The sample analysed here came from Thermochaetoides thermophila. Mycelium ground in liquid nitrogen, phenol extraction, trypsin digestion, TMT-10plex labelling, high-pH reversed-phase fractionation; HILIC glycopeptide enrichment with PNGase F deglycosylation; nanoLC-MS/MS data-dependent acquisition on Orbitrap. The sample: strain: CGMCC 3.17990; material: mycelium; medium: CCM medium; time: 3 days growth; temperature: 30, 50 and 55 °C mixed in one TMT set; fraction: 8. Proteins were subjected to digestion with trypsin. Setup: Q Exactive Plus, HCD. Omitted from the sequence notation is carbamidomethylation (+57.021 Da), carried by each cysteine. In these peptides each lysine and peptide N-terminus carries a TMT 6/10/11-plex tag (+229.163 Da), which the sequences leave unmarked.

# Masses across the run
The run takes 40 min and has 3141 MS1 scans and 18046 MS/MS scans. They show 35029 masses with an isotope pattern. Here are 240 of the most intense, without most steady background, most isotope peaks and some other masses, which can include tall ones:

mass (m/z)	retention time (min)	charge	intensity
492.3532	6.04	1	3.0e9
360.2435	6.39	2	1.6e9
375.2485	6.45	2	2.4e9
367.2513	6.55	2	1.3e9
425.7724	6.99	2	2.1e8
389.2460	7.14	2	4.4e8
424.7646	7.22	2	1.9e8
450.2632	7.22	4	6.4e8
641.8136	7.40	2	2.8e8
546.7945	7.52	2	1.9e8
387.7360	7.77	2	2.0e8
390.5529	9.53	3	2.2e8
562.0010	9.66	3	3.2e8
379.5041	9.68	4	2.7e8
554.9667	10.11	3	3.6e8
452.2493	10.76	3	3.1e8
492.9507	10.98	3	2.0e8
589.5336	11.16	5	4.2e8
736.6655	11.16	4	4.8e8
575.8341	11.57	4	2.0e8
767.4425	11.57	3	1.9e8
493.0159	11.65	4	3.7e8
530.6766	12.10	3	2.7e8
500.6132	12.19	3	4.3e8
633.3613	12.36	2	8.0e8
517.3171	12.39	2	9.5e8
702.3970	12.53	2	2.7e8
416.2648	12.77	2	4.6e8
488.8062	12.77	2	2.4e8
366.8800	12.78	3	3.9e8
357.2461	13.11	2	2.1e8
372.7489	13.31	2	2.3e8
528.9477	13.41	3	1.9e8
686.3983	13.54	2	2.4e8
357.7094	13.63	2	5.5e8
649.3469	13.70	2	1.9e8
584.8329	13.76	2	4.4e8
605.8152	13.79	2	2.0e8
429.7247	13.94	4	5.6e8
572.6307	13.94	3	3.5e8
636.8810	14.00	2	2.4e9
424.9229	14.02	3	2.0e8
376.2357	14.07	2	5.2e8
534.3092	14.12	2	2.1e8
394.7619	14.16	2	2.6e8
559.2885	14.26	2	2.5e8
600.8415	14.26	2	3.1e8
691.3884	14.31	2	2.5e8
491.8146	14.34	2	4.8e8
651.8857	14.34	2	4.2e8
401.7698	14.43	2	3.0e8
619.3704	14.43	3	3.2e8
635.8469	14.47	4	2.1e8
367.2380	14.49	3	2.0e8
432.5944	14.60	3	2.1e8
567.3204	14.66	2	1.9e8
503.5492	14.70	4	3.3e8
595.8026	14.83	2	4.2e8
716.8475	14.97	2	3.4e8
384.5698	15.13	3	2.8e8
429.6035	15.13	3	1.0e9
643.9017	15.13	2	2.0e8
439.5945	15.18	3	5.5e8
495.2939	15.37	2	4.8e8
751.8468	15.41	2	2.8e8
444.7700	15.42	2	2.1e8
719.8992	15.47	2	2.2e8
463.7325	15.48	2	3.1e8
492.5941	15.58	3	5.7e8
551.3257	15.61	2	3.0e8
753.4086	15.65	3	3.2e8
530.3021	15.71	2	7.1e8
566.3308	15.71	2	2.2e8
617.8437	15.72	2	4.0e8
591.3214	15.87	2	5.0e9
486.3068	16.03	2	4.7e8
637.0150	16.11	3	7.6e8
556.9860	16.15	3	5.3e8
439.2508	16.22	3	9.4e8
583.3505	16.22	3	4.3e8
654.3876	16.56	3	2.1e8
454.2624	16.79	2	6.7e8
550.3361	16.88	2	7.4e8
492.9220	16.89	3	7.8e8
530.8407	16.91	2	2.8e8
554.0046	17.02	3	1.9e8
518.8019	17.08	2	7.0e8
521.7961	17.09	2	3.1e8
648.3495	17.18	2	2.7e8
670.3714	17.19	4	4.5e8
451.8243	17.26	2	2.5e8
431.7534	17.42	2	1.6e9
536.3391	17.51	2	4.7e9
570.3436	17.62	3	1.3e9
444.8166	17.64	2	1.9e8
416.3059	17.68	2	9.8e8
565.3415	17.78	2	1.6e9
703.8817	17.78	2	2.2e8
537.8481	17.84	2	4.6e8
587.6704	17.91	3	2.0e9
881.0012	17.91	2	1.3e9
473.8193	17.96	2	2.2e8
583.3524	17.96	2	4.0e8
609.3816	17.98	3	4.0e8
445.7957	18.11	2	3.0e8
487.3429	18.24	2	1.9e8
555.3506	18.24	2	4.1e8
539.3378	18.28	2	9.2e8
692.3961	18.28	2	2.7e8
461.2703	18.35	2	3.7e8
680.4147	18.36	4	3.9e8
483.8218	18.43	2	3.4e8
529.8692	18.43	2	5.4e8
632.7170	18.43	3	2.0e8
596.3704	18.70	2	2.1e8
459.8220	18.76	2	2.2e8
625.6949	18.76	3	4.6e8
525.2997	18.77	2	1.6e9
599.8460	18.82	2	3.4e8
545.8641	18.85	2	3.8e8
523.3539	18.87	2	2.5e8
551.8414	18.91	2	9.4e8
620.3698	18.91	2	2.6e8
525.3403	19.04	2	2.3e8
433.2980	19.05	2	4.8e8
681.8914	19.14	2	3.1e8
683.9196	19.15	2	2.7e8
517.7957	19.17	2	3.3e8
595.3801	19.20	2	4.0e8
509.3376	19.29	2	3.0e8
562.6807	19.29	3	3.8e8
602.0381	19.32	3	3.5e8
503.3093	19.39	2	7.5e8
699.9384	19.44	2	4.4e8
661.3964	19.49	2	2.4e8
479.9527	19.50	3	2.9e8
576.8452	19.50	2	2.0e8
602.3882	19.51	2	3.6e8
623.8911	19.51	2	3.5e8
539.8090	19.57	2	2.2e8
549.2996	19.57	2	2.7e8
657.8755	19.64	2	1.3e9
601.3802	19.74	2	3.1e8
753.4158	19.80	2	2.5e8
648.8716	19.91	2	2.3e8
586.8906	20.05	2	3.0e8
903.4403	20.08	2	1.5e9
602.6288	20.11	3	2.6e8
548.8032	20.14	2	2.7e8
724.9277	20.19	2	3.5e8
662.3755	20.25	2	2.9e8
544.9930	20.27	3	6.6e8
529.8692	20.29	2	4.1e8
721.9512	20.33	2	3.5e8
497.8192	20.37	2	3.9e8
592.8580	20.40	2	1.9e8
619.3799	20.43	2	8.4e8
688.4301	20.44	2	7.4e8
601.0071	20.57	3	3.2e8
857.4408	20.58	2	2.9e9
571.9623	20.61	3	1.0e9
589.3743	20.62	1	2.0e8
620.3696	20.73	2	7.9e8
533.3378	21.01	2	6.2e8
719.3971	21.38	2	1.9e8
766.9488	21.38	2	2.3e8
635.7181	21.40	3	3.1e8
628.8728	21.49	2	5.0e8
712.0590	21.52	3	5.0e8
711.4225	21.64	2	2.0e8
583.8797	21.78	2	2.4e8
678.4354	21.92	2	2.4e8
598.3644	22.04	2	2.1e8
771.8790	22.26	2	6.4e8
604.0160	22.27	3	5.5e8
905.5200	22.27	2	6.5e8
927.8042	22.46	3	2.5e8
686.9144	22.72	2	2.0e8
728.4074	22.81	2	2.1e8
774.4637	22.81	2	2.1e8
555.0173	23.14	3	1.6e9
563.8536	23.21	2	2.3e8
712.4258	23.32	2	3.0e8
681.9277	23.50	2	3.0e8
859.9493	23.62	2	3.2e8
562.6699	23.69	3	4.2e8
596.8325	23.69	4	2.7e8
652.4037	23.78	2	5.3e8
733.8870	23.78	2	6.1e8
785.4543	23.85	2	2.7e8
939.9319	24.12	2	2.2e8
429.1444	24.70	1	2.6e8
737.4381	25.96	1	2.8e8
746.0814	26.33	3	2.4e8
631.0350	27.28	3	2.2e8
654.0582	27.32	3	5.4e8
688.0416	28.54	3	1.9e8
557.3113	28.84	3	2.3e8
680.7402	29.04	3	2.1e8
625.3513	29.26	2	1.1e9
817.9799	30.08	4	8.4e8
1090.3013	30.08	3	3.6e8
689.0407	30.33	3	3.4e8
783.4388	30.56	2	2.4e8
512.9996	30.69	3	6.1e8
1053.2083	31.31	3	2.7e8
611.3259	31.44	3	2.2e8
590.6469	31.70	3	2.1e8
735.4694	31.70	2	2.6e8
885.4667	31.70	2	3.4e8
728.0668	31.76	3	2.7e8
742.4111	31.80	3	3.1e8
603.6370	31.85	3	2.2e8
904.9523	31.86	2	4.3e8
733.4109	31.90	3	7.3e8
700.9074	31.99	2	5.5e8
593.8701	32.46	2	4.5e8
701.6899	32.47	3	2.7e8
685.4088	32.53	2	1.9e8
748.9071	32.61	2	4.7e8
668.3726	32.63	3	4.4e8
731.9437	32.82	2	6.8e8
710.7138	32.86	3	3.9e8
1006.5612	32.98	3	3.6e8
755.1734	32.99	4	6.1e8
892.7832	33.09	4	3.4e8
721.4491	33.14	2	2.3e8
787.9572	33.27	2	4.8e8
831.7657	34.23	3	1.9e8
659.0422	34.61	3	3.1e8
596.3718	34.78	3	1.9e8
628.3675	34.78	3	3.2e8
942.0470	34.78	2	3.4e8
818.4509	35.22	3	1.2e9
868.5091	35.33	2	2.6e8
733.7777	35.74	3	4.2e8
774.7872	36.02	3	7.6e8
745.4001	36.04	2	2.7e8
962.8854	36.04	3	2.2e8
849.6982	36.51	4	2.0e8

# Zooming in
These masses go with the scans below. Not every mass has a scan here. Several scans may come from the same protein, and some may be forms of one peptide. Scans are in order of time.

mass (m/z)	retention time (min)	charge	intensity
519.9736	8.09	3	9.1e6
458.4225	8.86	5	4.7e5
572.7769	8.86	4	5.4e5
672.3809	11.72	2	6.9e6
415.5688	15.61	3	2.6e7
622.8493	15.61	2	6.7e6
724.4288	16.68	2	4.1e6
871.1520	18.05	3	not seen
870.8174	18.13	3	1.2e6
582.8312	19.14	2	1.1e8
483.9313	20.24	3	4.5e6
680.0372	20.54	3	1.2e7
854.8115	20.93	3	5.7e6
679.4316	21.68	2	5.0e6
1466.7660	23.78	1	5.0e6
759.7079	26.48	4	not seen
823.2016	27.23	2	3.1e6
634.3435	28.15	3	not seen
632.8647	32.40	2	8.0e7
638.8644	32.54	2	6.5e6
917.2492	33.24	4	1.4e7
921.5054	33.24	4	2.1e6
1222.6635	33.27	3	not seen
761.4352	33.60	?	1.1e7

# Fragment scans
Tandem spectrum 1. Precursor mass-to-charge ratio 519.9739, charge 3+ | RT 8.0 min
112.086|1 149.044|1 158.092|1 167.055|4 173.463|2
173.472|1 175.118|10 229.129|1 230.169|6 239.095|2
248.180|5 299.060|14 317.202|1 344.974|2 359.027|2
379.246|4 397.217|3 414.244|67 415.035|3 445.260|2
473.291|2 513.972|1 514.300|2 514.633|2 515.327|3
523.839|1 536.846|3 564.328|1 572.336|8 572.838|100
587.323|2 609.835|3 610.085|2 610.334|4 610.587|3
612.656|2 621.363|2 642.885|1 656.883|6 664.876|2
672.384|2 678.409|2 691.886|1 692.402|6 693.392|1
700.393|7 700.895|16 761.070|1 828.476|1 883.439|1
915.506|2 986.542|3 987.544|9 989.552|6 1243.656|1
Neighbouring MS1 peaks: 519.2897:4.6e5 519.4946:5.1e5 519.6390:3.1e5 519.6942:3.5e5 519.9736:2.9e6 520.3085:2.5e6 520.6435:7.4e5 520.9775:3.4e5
Candidate: SQQVKDPAAR
Estimated confidence: 99%
Close rivals: none
Ions assigned:
112.086  Imm-R-NH3
158.092  y_1-NH3
175.118  y_1
229.129  y_2-NH3
230.169  tag ion
317.202  b_1
397.217  y_4-NH3
414.244  y_4
445.260  b_2
473.291  int(KD)
513.972  prec-H2O+++
514.300  prec-NH3+++
514.633  prec-NH3+++ iso1
515.327  b_5++
564.328  b_6-NH3++
572.838  b_6++
621.363  b_7++
656.883  b_8++
672.384  b_4
692.402  b_9++

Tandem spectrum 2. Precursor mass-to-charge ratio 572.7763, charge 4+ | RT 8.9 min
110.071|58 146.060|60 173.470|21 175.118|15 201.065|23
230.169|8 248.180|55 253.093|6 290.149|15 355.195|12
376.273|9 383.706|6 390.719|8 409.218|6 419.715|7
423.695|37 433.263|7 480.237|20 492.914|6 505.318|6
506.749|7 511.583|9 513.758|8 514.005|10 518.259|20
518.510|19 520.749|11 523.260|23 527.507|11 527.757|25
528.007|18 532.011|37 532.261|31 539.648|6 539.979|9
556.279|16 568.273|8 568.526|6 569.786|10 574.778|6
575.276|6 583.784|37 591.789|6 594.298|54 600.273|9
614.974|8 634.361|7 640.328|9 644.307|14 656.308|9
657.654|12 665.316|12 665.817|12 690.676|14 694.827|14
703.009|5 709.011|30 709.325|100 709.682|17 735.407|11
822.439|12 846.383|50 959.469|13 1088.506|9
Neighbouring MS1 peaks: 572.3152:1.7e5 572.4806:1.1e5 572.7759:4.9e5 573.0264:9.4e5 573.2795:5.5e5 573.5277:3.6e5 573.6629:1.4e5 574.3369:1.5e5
Candidate: W[+31.9898]VESHTAQEIHDANYAR
Estimated confidence: 85%
Close rivals: other 15%
Ions assigned:
110.071  Imm-H
175.118  y_1
230.169  tag ion
253.093  int(HD)
409.218  y_3
423.695  y_7++
480.237  y_8++
523.260  y_4
527.757  b_7-H2O++
568.273  prec-H2O++++
568.526  prec-H2O++++ iso1
591.789  b_8-H2O++
594.298  y_5
600.273  y_10-NH3++
644.307  y_11++
656.308  b_9-H2O++
665.316  b_9++
665.817  b_9++ iso1
694.827  y_12++
709.325  y_6
846.383  y_7
959.469  y_8
1088.506  y_9

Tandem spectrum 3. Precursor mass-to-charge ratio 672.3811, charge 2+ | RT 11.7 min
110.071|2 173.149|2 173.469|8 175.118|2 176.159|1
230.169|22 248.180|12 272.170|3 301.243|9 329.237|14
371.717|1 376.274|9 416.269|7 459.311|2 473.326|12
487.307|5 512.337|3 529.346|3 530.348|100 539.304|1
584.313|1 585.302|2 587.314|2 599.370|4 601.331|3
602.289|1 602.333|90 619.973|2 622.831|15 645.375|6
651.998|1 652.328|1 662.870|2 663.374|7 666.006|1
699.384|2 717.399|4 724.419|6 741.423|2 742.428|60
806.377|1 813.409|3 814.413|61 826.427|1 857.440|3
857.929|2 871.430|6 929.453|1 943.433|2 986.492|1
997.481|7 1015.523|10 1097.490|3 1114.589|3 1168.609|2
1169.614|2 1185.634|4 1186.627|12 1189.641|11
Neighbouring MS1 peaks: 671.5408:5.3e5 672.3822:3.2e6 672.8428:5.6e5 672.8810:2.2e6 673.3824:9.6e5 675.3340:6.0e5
Candidate: unassigned

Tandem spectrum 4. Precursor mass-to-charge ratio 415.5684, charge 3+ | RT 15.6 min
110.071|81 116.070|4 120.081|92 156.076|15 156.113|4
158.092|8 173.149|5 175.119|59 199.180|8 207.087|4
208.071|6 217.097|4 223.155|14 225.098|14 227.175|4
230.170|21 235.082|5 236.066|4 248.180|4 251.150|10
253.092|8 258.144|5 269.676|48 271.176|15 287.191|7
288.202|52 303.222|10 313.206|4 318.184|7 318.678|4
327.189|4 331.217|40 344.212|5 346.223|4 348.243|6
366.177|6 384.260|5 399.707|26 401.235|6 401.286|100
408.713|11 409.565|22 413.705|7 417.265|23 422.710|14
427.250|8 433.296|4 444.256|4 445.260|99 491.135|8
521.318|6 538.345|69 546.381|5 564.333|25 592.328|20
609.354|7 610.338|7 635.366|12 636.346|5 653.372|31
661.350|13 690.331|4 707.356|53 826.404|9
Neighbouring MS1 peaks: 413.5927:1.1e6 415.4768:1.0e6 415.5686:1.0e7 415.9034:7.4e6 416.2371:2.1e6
Candidate: TNFN[+0.9840]HILR
Estimated confidence: 99%
Close rivals: none
Ions assigned:
110.071  Imm-H
120.081  Imm-F
158.092  y_1-NH3
175.119  y_1
199.180  int(IL-CO)
223.155  int(HI-CO)
225.098  int(N[+0.9840]H-CO)
227.175  int(IL)
230.170  tag ion
251.150  int(HI)
253.092  int(N[+0.9840]H)
269.676  y_4++
271.176  y_2-NH3
288.202  y_2
303.222  a_1
318.678  y_5-NH3++
327.189  y_5++
331.217  b_1
366.177  int(N[+0.9840]HI)
384.260  y_3-NH3
401.286  y_3
409.565  prec-H2O+++
413.705  b_5-H2O++
417.265  a_2
422.710  b_5++
427.250  b_2-H2O
445.260  b_2
521.318  y_4-NH3
538.345  y_4
564.333  a_3
592.328  b_3
636.346  y_5-NH3
653.372  y_5
690.331  b_4-NH3
707.356  b_4
826.404  b_5-H2O

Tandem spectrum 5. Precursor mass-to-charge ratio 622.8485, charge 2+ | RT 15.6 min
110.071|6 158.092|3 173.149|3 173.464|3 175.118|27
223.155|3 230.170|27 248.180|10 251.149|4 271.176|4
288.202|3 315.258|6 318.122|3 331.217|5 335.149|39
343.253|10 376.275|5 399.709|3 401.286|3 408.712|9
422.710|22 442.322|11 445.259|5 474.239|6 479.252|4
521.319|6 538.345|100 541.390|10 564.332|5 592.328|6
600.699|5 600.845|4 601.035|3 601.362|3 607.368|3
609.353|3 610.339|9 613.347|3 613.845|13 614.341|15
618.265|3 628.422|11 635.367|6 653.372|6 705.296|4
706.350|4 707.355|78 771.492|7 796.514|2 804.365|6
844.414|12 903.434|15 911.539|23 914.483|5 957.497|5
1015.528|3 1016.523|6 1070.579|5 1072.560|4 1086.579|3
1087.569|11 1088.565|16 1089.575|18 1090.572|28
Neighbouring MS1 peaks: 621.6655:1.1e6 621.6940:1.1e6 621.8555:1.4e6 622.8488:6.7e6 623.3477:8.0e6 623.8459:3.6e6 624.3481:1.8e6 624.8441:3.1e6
Same neutral mass as scan 4, in a different charge state and at about the same time. Shared peaks include scan 4's b_3, b_4, b_5++, y_1, y_2, y_3, y_4 and y_5.
Candidate: TNFN[+0.9840]HILR
Estimated confidence: 99%
Close rivals: none
Ions assigned:
110.071  Imm-H
158.092  y_1-NH3
175.118  y_1
223.155  int(HI-CO)
230.170  tag ion
251.149  int(HI)
271.176  y_2-NH3
288.202  y_2
331.217  b_1
401.286  y_3
422.710  b_5++
445.259  b_2
479.252  b_6++
521.319  y_4-NH3
538.345  y_4
564.332  a_3
592.328  b_3
613.845  prec-H2O++
614.341  prec-NH3++
653.372  y_5
707.355  b_4
844.414  b_5
914.483  y_7
957.497  b_6
1070.579  b_7

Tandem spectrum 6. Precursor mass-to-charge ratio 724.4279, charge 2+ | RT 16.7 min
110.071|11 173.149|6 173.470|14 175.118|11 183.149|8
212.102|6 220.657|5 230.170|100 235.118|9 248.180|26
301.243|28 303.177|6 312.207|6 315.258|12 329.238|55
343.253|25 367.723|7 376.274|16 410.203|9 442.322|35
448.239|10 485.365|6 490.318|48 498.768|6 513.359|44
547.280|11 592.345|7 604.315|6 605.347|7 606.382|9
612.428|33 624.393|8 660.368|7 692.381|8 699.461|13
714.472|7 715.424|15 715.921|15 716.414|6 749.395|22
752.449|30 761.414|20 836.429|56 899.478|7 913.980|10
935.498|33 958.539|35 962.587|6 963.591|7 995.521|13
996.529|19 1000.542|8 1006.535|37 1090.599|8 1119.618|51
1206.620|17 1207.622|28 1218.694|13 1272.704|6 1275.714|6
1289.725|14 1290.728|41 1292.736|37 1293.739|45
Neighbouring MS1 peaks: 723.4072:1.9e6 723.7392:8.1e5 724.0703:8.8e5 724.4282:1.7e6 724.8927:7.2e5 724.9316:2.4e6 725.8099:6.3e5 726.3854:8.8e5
Candidate: VLAVSGSDNK
Estimated confidence: 99%
Close rivals: none
Ions assigned:
230.170  tag ion
301.243  a_1
329.238  b_1
376.274  y_1
410.203  y_6-NH3++
442.322  b_2
485.365  a_3
490.318  y_2
513.359  b_3
605.347  y_3
612.428  b_4
692.381  y_4
699.461  b_5
715.424  prec-H2O++
715.921  prec-NH3++
749.395  y_5
836.429  y_6
935.498  y_7
958.539  b_8
1006.535  y_8
1119.618  y_9

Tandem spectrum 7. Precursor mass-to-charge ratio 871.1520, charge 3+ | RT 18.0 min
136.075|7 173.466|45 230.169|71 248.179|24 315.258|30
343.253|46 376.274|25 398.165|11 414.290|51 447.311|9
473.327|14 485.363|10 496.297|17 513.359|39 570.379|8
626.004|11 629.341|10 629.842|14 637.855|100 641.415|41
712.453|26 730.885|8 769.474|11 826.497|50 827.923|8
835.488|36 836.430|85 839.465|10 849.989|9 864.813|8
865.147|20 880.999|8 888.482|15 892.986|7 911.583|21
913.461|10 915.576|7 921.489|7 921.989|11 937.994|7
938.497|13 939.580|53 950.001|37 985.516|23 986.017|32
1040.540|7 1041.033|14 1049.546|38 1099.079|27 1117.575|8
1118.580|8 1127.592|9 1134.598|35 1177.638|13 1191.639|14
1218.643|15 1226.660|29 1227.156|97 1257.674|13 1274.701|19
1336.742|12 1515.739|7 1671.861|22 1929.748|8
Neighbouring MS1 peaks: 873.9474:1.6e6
Candidate: IAVQAGGIPNGEPGERPQYAK at M+1
Estimated confidence: 99%
Close rivals: none
Ions assigned:
136.075  Imm-Y
230.169  tag ion
315.258  a_1
343.253  b_1
376.274  y_1
398.165  int(PNGE)
414.290  b_2
447.311  y_2
485.363  a_3
496.297  y_6++
513.359  b_3
629.341  y_9-NH3++
629.842  y_9-NH3++ iso1
637.855  y_9++
641.415  b_4
712.453  b_5
730.885  y_11++
769.474  b_6
826.497  b_7
827.923  y_13-NH3++
835.488  y_5
836.430  y_13++
864.813  prec-H2O+++
865.147  prec-NH3+++
888.482  b_16++
911.583  a_8
921.489  y_15++
921.989  y_15++ iso1
939.580  b_8
950.001  y_16++
985.516  y_17++
986.017  y_17++ iso1
1040.540  y_18-H2O++
1041.033  y_18-NH3++
1049.546  y_18++
1099.079  y_19++
1134.598  y_20++
1257.674  y_9-NH3
1274.701  y_9
1336.742  b_12
1671.861  y_13

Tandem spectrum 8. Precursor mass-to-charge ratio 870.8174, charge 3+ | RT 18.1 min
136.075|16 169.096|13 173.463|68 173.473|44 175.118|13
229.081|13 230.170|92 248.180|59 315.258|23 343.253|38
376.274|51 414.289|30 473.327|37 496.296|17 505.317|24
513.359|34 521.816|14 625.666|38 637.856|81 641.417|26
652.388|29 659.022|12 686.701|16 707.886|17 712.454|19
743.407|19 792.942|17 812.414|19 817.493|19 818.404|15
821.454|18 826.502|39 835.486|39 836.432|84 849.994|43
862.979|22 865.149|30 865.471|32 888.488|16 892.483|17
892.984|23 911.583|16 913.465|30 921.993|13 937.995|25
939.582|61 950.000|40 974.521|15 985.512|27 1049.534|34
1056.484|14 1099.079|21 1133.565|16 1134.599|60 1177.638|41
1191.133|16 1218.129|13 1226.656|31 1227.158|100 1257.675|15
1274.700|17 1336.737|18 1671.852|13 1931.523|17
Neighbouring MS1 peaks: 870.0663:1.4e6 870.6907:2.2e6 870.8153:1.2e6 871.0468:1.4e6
Candidate: IAVQAGGIPNGEPGERPQYAK
Estimated confidence: 99%
Close rivals: none
Ions assigned:
136.075  Imm-Y
230.170  tag ion
315.258  a_1
343.253  b_1
376.274  y_1
414.289  b_2
496.296  y_6++
513.359  b_3
637.856  y_9++
641.417  b_4
712.454  b_5
826.502  b_7
835.486  y_5
836.432  y_13++
865.149  prec-NH3+++
888.488  b_16++
892.984  y_14++
911.583  a_8
939.582  b_8
950.000  y_16++
985.512  y_17++
1049.534  y_18++
1099.079  y_19++
1134.599  y_20++
1177.638  y_8
1257.675  y_9-NH3
1274.700  y_9
1336.737  b_12
1671.852  y_13

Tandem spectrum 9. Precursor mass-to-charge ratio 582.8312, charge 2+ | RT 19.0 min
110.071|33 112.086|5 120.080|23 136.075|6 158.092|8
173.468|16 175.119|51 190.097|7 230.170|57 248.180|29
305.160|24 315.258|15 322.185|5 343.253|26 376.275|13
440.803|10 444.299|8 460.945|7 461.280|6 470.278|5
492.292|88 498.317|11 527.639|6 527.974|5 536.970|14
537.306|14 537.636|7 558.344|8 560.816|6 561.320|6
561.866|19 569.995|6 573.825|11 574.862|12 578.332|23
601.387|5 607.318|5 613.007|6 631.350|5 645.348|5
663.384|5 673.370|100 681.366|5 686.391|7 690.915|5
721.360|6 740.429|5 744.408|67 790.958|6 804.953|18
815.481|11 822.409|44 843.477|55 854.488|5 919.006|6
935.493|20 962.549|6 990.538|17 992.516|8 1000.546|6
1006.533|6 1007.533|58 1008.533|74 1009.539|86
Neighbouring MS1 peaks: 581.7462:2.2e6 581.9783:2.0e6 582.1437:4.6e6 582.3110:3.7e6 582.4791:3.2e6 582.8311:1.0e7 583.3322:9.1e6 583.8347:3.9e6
Candidate: ITNDAVFR
Estimated confidence: 99%
Close rivals: none
Ions assigned:
112.086  Imm-R-NH3
120.080  Imm-F
158.092  y_1-NH3
175.119  y_1
230.170  tag ion
305.160  y_2-NH3
315.258  a_1
322.185  y_2
343.253  b_1
444.299  b_2
492.292  y_4
558.344  b_3
573.825  prec-H2O++
607.318  y_5
673.370  b_4
721.360  y_6
744.408  b_5
815.481  a_6
822.409  y_7
843.477  b_6
962.549  a_7
990.538  b_7

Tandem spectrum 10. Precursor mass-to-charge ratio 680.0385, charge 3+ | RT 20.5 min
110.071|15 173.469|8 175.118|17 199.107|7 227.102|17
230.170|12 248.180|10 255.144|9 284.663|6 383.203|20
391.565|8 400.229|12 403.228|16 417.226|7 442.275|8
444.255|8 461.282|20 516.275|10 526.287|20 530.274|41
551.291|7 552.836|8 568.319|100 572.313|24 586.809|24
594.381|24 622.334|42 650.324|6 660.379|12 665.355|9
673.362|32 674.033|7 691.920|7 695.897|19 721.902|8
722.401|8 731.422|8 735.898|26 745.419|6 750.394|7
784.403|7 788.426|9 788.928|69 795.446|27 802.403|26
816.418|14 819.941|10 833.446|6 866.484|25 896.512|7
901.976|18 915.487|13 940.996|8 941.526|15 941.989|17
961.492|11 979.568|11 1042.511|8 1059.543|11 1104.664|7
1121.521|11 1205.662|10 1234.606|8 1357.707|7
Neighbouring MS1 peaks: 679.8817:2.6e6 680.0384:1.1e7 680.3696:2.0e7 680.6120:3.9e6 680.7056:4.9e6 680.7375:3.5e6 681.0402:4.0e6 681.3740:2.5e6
Candidate: DRFNAPELANLPAPQR
Estimated confidence: 99%
Close rivals: none
Ions assigned:
175.118  y_1
199.107  int(PE-CO)
227.102  int(PE)
230.170  tag ion
284.663  y_5++
383.203  y_3-NH3
400.229  y_3
417.226  b_5++
530.274  b_7++
551.291  y_5-NH3
568.319  y_5
622.334  b_9++
674.033  prec-H2O+++
735.898  b_11++
795.446  y_7
816.418  b_5-NH3
819.941  b_13++
833.446  b_5
866.484  y_8
979.568  y_9
1042.511  b_7-NH3
1059.543  b_7
1205.662  y_11
1357.707  b_10

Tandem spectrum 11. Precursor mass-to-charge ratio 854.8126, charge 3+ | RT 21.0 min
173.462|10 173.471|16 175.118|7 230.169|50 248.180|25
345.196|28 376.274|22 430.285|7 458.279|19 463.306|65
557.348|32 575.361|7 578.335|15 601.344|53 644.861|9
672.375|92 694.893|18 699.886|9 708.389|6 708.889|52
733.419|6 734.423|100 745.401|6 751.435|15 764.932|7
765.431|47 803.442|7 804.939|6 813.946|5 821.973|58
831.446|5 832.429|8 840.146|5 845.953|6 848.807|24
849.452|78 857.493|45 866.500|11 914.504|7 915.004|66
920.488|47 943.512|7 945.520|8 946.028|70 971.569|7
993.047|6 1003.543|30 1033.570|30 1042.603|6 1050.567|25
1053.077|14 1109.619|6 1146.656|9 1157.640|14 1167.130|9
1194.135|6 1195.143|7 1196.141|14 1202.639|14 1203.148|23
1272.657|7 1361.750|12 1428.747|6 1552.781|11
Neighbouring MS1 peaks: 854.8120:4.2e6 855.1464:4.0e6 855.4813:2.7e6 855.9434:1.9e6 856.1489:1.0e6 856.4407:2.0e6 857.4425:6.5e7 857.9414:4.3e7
Candidate: DIVDGKDSQILAN[+0.9840]GVDSK
Estimated confidence: 99%
Close rivals: none
Ions assigned:
230.169  tag ion
345.196  b_1
376.274  y_1
430.285  a_2
458.279  b_2
463.306  y_2
557.348  b_3
578.335  y_3
601.344  b_7++
644.861  b_8++
672.375  b_4
699.886  b_9-H2O++
708.889  b_9++
734.423  y_5
765.431  b_10++
821.973  b_11++
831.446  y_6-H2O
832.429  y_6-NH3
848.807  prec-H2O+++
849.452  y_6
857.493  b_12++
915.004  b_13++
920.488  y_7
943.512  b_14++
946.028  y_14++
993.047  b_15++
1003.543  y_15++
1033.570  y_8
1050.567  b_16++
1053.077  y_16++
1109.619  y_17++
1146.656  y_9
1361.750  y_11

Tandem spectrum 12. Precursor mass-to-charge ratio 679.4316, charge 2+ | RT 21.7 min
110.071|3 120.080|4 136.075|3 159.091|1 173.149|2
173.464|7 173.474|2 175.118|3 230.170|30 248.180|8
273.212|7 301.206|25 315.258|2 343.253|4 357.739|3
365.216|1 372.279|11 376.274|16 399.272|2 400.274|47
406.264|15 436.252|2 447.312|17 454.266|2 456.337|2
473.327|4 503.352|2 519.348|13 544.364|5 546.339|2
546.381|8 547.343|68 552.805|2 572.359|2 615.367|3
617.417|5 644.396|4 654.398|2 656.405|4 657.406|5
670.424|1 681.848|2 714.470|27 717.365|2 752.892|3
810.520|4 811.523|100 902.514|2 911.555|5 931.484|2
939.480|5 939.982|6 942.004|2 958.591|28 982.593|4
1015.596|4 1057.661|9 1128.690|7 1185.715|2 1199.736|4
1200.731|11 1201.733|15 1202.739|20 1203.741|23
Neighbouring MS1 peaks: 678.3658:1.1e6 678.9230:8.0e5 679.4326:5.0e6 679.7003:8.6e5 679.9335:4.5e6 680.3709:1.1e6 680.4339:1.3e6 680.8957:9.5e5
Candidate: AVFPPAVAK
Estimated confidence: 99%
Close rivals: none
Ions assigned:
120.080  Imm-F
230.170  tag ion
273.212  a_1
301.206  b_1
357.739  y_5++
365.216  int(PPAV)
372.279  a_2
376.274  y_1
400.274  b_2
406.264  y_6++
436.252  int(PPAVA)
447.312  y_2
519.348  a_3
546.381  y_3
547.343  b_3
617.417  y_4
644.396  b_4
670.424  prec-H2O++
714.470  y_5
811.523  y_6
911.555  b_7
958.591  y_7
982.593  b_8
1057.661  y_8

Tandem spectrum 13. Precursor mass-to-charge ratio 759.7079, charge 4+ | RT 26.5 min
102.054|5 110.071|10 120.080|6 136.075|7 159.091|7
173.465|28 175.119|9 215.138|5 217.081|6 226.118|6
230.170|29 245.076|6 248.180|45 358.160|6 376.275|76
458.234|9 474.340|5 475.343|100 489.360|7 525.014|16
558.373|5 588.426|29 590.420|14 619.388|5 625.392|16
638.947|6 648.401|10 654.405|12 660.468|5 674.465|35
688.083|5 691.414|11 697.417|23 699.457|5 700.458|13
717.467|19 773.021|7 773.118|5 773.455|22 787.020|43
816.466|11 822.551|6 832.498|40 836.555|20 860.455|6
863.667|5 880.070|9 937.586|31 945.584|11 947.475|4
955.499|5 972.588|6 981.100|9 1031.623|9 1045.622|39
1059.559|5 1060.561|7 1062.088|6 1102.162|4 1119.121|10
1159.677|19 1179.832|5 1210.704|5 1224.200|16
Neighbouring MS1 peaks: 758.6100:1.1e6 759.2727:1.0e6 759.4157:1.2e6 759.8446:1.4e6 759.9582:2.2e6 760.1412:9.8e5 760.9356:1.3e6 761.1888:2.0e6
Candidate: RKPLILPAPQVSDSELDEIVK at M+1
Estimated confidence: 99%
Close rivals: none
Ions assigned:
102.054  Imm-E
217.081  int(SE)
226.118  int(PQ)
230.170  tag ion
245.076  int(DE)
358.160  int(ELD)
376.275  y_1
475.343  y_2
525.014  b_10+++
588.426  y_3
590.420  b_6++
625.392  b_13+++
638.947  b_7++
654.405  b_14+++
674.465  b_8++
697.417  b_15+++
699.457  y_4-H2O
700.458  y_4-H2O iso1
717.467  y_4
773.455  b_17+++
787.020  b_10++
816.466  b_18+++
832.498  y_5
836.555  b_11++
880.070  b_12++
937.586  b_13++
945.584  y_6
972.588  b_14-NH3++
981.100  b_14++
1045.622  b_15++
1102.162  b_16++
1159.677  b_17++
1179.832  b_6
1224.200  b_18++

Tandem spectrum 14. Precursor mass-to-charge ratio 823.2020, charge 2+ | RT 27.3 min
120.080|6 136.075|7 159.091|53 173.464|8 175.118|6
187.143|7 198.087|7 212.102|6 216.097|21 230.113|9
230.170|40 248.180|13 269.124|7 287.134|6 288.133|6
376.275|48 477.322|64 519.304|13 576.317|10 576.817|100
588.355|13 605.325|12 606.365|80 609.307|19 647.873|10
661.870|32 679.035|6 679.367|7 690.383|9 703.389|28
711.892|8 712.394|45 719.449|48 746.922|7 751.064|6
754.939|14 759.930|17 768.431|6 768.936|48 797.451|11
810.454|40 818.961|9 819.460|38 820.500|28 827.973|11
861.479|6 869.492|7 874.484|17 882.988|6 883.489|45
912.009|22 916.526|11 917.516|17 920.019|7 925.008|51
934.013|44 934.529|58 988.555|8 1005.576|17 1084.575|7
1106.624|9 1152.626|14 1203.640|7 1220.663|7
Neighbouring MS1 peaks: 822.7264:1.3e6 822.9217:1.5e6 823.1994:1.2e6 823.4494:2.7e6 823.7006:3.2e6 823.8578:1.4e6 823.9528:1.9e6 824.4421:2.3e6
Candidate: unknown

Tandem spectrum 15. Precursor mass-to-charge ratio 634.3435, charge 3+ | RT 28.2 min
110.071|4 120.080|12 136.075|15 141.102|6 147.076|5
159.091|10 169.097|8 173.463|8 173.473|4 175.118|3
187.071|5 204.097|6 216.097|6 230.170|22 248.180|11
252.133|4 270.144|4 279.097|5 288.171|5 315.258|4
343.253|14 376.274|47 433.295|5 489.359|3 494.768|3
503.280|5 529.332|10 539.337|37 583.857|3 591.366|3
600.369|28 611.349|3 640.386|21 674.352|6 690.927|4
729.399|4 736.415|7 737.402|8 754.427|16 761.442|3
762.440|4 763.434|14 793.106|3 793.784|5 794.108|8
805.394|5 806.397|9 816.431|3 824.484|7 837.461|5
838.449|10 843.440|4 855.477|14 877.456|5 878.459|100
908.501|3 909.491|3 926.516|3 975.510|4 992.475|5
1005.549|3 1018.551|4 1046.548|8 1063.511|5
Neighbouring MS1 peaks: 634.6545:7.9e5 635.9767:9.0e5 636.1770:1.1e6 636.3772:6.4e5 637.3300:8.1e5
Candidate: IWAYDPATNTYK
Estimated confidence: 99%
Close rivals: none
Ions assigned:
136.075  Imm-Y
141.102  int(PA-CO)
159.091  Imm-W
169.097  int(PA)
216.097  int(TN)
230.170  tag ion
252.133  int(PAT-H2O)
270.144  int(PAT)
279.097  int(YD)
315.258  a_1
343.253  b_1
376.274  y_1
503.280  y_7-H2O++
529.332  b_2
539.337  y_2
600.369  b_3
640.386  y_3
736.415  y_4-H2O
737.402  y_4-NH3
754.427  y_4
763.434  b_4
837.461  y_5-H2O
838.449  y_5-NH3
855.477  y_5
878.459  b_5
908.501  y_6-H2O
909.491  y_6-NH3
926.516  y_6
975.510  b_6
1005.549  y_7-H2O
1018.551  a_7
1046.548  b_7

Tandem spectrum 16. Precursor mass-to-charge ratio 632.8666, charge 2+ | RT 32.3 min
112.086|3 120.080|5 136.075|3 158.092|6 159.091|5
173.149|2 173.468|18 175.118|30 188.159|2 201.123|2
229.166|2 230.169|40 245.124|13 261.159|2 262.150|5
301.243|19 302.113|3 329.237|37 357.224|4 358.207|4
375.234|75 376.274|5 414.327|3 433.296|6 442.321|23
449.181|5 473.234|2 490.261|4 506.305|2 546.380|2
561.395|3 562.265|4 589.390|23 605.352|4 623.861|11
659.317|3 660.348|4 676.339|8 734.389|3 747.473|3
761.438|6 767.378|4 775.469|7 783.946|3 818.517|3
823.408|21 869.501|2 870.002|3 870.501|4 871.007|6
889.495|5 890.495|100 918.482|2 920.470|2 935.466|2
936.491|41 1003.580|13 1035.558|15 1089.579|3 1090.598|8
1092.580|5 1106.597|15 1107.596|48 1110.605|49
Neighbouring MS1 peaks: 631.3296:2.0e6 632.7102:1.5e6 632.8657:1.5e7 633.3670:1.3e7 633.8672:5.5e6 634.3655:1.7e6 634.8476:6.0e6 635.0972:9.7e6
Candidate: VIFWDISR
Estimated confidence: 99%
Close rivals: none
Ions assigned:
112.086  Imm-R-NH3
120.080  Imm-F
158.092  y_1-NH3
159.091  Imm-W
175.118  y_1
201.123  int(IS)
230.169  tag ion
245.124  y_2-NH3
261.159  int(IF)
262.150  y_2
301.243  a_1
302.113  int(WD)
329.237  b_1
357.224  y_3-H2O
358.207  y_3-NH3
375.234  y_3
414.327  a_2
442.321  b_2
449.181  int(FWD)
473.234  y_4-NH3
490.261  y_4
561.395  a_3
562.265  int(IFWD)
589.390  b_3
623.861  prec-H2O++
659.317  y_5-NH3
676.339  y_5
747.473  a_4
775.469  b_4
823.408  y_6
890.495  b_5
918.482  y_7-H2O
936.491  y_7
1003.580  b_6

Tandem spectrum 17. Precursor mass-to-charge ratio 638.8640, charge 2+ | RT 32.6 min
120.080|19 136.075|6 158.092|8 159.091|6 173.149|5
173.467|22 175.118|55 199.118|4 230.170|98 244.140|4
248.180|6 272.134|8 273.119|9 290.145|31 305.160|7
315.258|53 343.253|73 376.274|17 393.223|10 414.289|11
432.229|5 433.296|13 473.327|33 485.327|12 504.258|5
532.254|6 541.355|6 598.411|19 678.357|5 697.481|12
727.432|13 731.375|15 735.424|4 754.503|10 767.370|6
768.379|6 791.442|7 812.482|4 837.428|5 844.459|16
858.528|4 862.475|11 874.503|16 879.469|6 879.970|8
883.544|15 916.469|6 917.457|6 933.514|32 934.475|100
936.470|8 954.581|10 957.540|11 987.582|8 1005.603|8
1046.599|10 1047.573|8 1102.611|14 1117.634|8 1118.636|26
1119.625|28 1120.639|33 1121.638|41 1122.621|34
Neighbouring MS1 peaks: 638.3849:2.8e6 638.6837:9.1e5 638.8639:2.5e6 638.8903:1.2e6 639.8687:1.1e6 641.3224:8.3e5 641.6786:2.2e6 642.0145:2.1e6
Candidate: IPTWFLN[+0.9840]R
Estimated confidence: 99%
Close rivals: none
Ions assigned:
120.080  Imm-F
158.092  y_1-NH3
159.091  Imm-W
175.118  y_1
230.170  tag ion
272.134  y_2-H2O
273.119  y_2-NH3
290.145  y_2
315.258  a_1
343.253  b_1
532.254  int(PTWF)
541.355  b_3
727.432  b_4
837.428  y_6
874.503  b_5
916.469  y_7-H2O
917.457  y_7-NH3
934.475  y_7
987.582  b_6
1102.611  b_7

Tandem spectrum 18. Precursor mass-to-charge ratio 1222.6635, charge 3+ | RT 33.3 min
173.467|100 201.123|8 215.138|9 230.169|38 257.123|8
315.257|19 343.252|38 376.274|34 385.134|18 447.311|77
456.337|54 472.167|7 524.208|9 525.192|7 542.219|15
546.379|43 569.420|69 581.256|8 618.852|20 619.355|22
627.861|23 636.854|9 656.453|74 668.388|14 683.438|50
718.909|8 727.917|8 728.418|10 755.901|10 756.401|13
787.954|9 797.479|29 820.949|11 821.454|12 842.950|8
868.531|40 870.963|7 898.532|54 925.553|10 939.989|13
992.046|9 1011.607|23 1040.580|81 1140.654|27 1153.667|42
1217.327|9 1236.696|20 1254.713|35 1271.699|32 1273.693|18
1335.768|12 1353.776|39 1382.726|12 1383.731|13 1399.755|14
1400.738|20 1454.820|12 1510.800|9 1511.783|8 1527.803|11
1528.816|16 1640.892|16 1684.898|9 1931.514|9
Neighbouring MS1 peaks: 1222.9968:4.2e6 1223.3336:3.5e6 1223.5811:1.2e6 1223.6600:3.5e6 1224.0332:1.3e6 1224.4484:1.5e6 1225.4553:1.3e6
Candidate: ILISPDGDITVTNDGATILQQMEITNHVAK
Estimated confidence: 99%
Close rivals: none
Ions assigned:
201.123  int(IS)
215.138  int(IT)
230.169  tag ion
257.123  int(QQ)
315.257  a_1
343.252  b_1
376.274  y_1
385.134  int(PDGD)
447.311  y_2
456.337  b_2
546.379  y_3
569.420  b_3
656.453  b_4
683.438  y_4
755.901  y_11-NH3++
756.401  y_11-NH3++ iso1
797.479  y_5
820.949  y_12++
821.454  y_12++ iso1
868.531  b_6
898.532  y_6
925.553  b_7
992.046  y_16++
1011.607  y_7
1040.580  b_8
1140.654  y_8
1153.667  b_9
1236.696  b_10-H2O
1254.713  b_10
1271.699  y_9
1335.768  b_11-H2O
1353.776  b_11
1382.726  y_10-NH3
1383.731  y_10-NH3 iso1
1399.755  y_10
1454.820  b_12
1527.803  y_11
1528.816  y_11 iso1
1640.892  y_12

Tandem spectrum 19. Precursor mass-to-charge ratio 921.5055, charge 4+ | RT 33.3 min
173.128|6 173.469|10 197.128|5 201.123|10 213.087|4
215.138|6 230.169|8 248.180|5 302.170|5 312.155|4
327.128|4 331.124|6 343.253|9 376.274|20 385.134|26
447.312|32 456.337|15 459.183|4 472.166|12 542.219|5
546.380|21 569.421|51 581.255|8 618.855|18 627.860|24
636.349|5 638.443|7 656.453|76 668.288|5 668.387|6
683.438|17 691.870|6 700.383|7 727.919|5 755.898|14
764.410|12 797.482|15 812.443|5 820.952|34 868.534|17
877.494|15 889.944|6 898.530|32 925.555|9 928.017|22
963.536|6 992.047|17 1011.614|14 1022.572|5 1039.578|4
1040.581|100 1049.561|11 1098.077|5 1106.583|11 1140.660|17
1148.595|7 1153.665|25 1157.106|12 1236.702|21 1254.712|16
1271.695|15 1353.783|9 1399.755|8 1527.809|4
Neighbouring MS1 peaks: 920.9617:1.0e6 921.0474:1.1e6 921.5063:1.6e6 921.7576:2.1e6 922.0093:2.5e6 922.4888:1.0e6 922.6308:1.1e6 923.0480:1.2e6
Candidate: ILISPDGDITVTNDGATILQQM[+15.9949]EITNHVAK at M+1
Estimated confidence: 80%
Close rivals: other 20%
Ions assigned:
173.128  int(IS-CO)
197.128  int(IT-H2O)
201.123  int(IS)
213.087  int(PD)
215.138  int(IT)
230.169  tag ion
302.170  int(TVT)
331.124  int(TND)
343.253  b_1
376.274  y_1
385.134  int(PDGD)
447.312  y_2
456.337  b_2
546.380  y_3
569.421  b_3
638.443  b_4-H2O
656.453  b_4
683.438  y_4
797.482  y_5
868.534  b_6
898.530  y_6
925.555  b_7
1011.614  y_7
1022.572  b_8-H2O
1040.581  b_8
1140.660  y_8
1153.665  b_9
1236.702  b_10-H2O
1254.712  b_10
1353.783  b_11

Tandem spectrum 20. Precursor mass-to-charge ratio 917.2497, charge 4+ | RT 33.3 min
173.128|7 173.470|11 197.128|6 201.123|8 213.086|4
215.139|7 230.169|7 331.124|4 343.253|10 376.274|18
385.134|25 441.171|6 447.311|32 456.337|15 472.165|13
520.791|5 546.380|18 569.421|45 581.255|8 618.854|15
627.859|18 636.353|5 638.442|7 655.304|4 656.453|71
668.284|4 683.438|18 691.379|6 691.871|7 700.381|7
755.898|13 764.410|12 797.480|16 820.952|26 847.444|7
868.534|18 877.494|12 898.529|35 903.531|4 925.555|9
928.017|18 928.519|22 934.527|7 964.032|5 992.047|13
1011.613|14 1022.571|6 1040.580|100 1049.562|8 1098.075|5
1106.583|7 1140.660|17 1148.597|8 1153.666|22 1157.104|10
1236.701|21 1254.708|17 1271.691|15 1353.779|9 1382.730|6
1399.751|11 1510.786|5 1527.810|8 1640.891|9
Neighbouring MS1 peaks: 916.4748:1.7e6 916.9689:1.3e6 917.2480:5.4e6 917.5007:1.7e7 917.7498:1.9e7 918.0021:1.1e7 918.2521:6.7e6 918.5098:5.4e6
The same neutral mass as scan 18, in a different charge state and at about the same time. Recurring here: scan 18's y_7, y_8, y_9, y_10, y_11, y_12, y_12++ and y_16++.
Candidate: ILISPDGDITVTNDGATILQQMEITNHVAK
Estimated confidence: 99%
Close rivals: none
Ions assigned:
173.128  int(IS-CO)
197.128  int(IT-H2O)
201.123  int(IS)
213.086  int(PD)
215.139  int(IT)
230.169  tag ion
331.124  int(TND)
343.253  b_1
376.274  y_1
385.134  int(PDGD)
447.311  y_2
456.337  b_2
546.380  y_3
569.421  b_3
636.353  y_9++
638.442  b_4-H2O
656.453  b_4
683.438  y_4
691.379  y_10-H2O++
691.871  y_10-NH3++
700.381  y_10++
755.898  y_11-NH3++
764.410  y_11++
797.480  y_5
820.952  y_12++
868.534  b_6
877.494  y_13++
898.529  y_6
925.555  b_7
928.017  y_14++
928.519  y_14++ iso1
992.047  y_16++
1011.613  y_7
1022.571  b_8-H2O
1040.580  b_8
1049.562  y_17++
1098.075  y_18-NH3++
1106.583  y_18++
1140.660  y_8
1148.597  y_19-NH3++
1153.666  b_9
1157.104  y_19++
1236.701  b_10-H2O
1254.708  b_10
1271.691  y_9
1353.779  b_11
1382.730  y_10-NH3
1399.751  y_10
1510.786  y_11-NH3
1527.810  y_11
1640.891  y_12

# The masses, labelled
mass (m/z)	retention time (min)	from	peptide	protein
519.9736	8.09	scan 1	SQQVKDPAAR	T-complex protein 1 subunit epsilon (G0S918)
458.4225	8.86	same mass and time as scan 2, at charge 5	W[+31.9898]VESHTAQEIHDANYAR	HMG box domain-containing protein (G0S0C7)
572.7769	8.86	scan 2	W[+31.9898]VESHTAQEIHDANYAR	HMG box domain-containing protein (G0S0C7)
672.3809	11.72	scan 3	unknown	-
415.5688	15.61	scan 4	TNFN[+0.9840]HILR	Putative ribosomal protein (G0S6J7)
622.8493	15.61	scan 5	TNFN[+0.9840]HILR	Putative ribosomal protein (G0S6J7)
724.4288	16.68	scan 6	VLAVSGSDNK	SEC13
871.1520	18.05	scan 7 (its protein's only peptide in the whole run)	IAVQAGGIPNGEPGERPQYAK at M+1	VOC domain-containing protein (G0SAF2) (rests on one peptide)
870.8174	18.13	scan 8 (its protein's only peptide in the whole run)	IAVQAGGIPNGEPGERPQYAK	VOC domain-containing protein (G0SAF2) (rests on one peptide)
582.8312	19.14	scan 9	ITNDAVFR	HMG box domain-containing protein (G0S0C7)
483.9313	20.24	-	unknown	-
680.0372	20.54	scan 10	DRFNAPELANLPAPQR	HMG box domain-containing protein (G0S0C7)
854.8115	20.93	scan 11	DIVDGKDSQILAN[+0.9840]GVDSK	Putative ribosomal protein (G0S6J7)
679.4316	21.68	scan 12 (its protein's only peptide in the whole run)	AVFPPAVAK	NAD(P)-binding domain-containing protein (G0S4W4) (rests on one peptide)
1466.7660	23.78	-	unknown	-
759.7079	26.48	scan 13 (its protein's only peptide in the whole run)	RKPLILPAPQVSDSELDEIVK at M+1	Putative pre-mRNA splicing protein (G0S8A6) (rests on one peptide)
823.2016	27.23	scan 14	unknown	-
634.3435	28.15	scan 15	IWAYDPATNTYK	SEC13
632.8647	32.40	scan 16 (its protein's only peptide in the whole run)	VIFWDISR	Histone-binding protein RBBP4-like N-terminal domain-containing protein (G0S7Q9) (rests on one peptide)
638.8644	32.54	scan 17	IPTWFLN[+0.9840]R	Putative ribosomal protein (G0S6J7)
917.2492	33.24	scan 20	ILISPDGDITVTNDGATILQQMEITNHVAK	T-complex protein 1 subunit epsilon (G0S918)
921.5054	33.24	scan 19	ILISPDGDITVTNDGATILQQM[+15.9949]EITNHVAK at M+1 (uncertain)	T-complex protein 1 subunit epsilon (G0S918), if the peptide is right
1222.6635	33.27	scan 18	ILISPDGDITVTNDGATILQQMEITNHVAK	T-complex protein 1 subunit epsilon (G0S918)
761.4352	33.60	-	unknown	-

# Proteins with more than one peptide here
- Scans 1, 18 and 20: 2 peptides of T-complex protein 1 subunit epsilon (CTHT_0044220, G0S918, Chaetomium thermophilum). These scans cover residues 66-95 and 485-494 of its 551 residues. Scan 19 may belong here too.
- Scans 2, 9 and 10: 3 peptides of HMG box domain-containing protein (CTHT_0009550, G0S0C7, Chaetomium thermophilum). These scans cover residues 192-199, 201-217 and 250-265 of its 305 residues.
- Scans 4, 5, 11 and 17: 3 peptides of Putative ribosomal protein (CTHT_0026460, G0S6J7, Chaetomium thermophilum). These scans cover residues 9-16, 81-88 and 91-108 of its 156 residues.
- Scans 6 and 15: 2 peptides of Protein transport protein SEC13 (SEC13, G0SA60, Chaetomium thermophilum). These scans cover residues 196-207 and 279-288 of its 308 residues.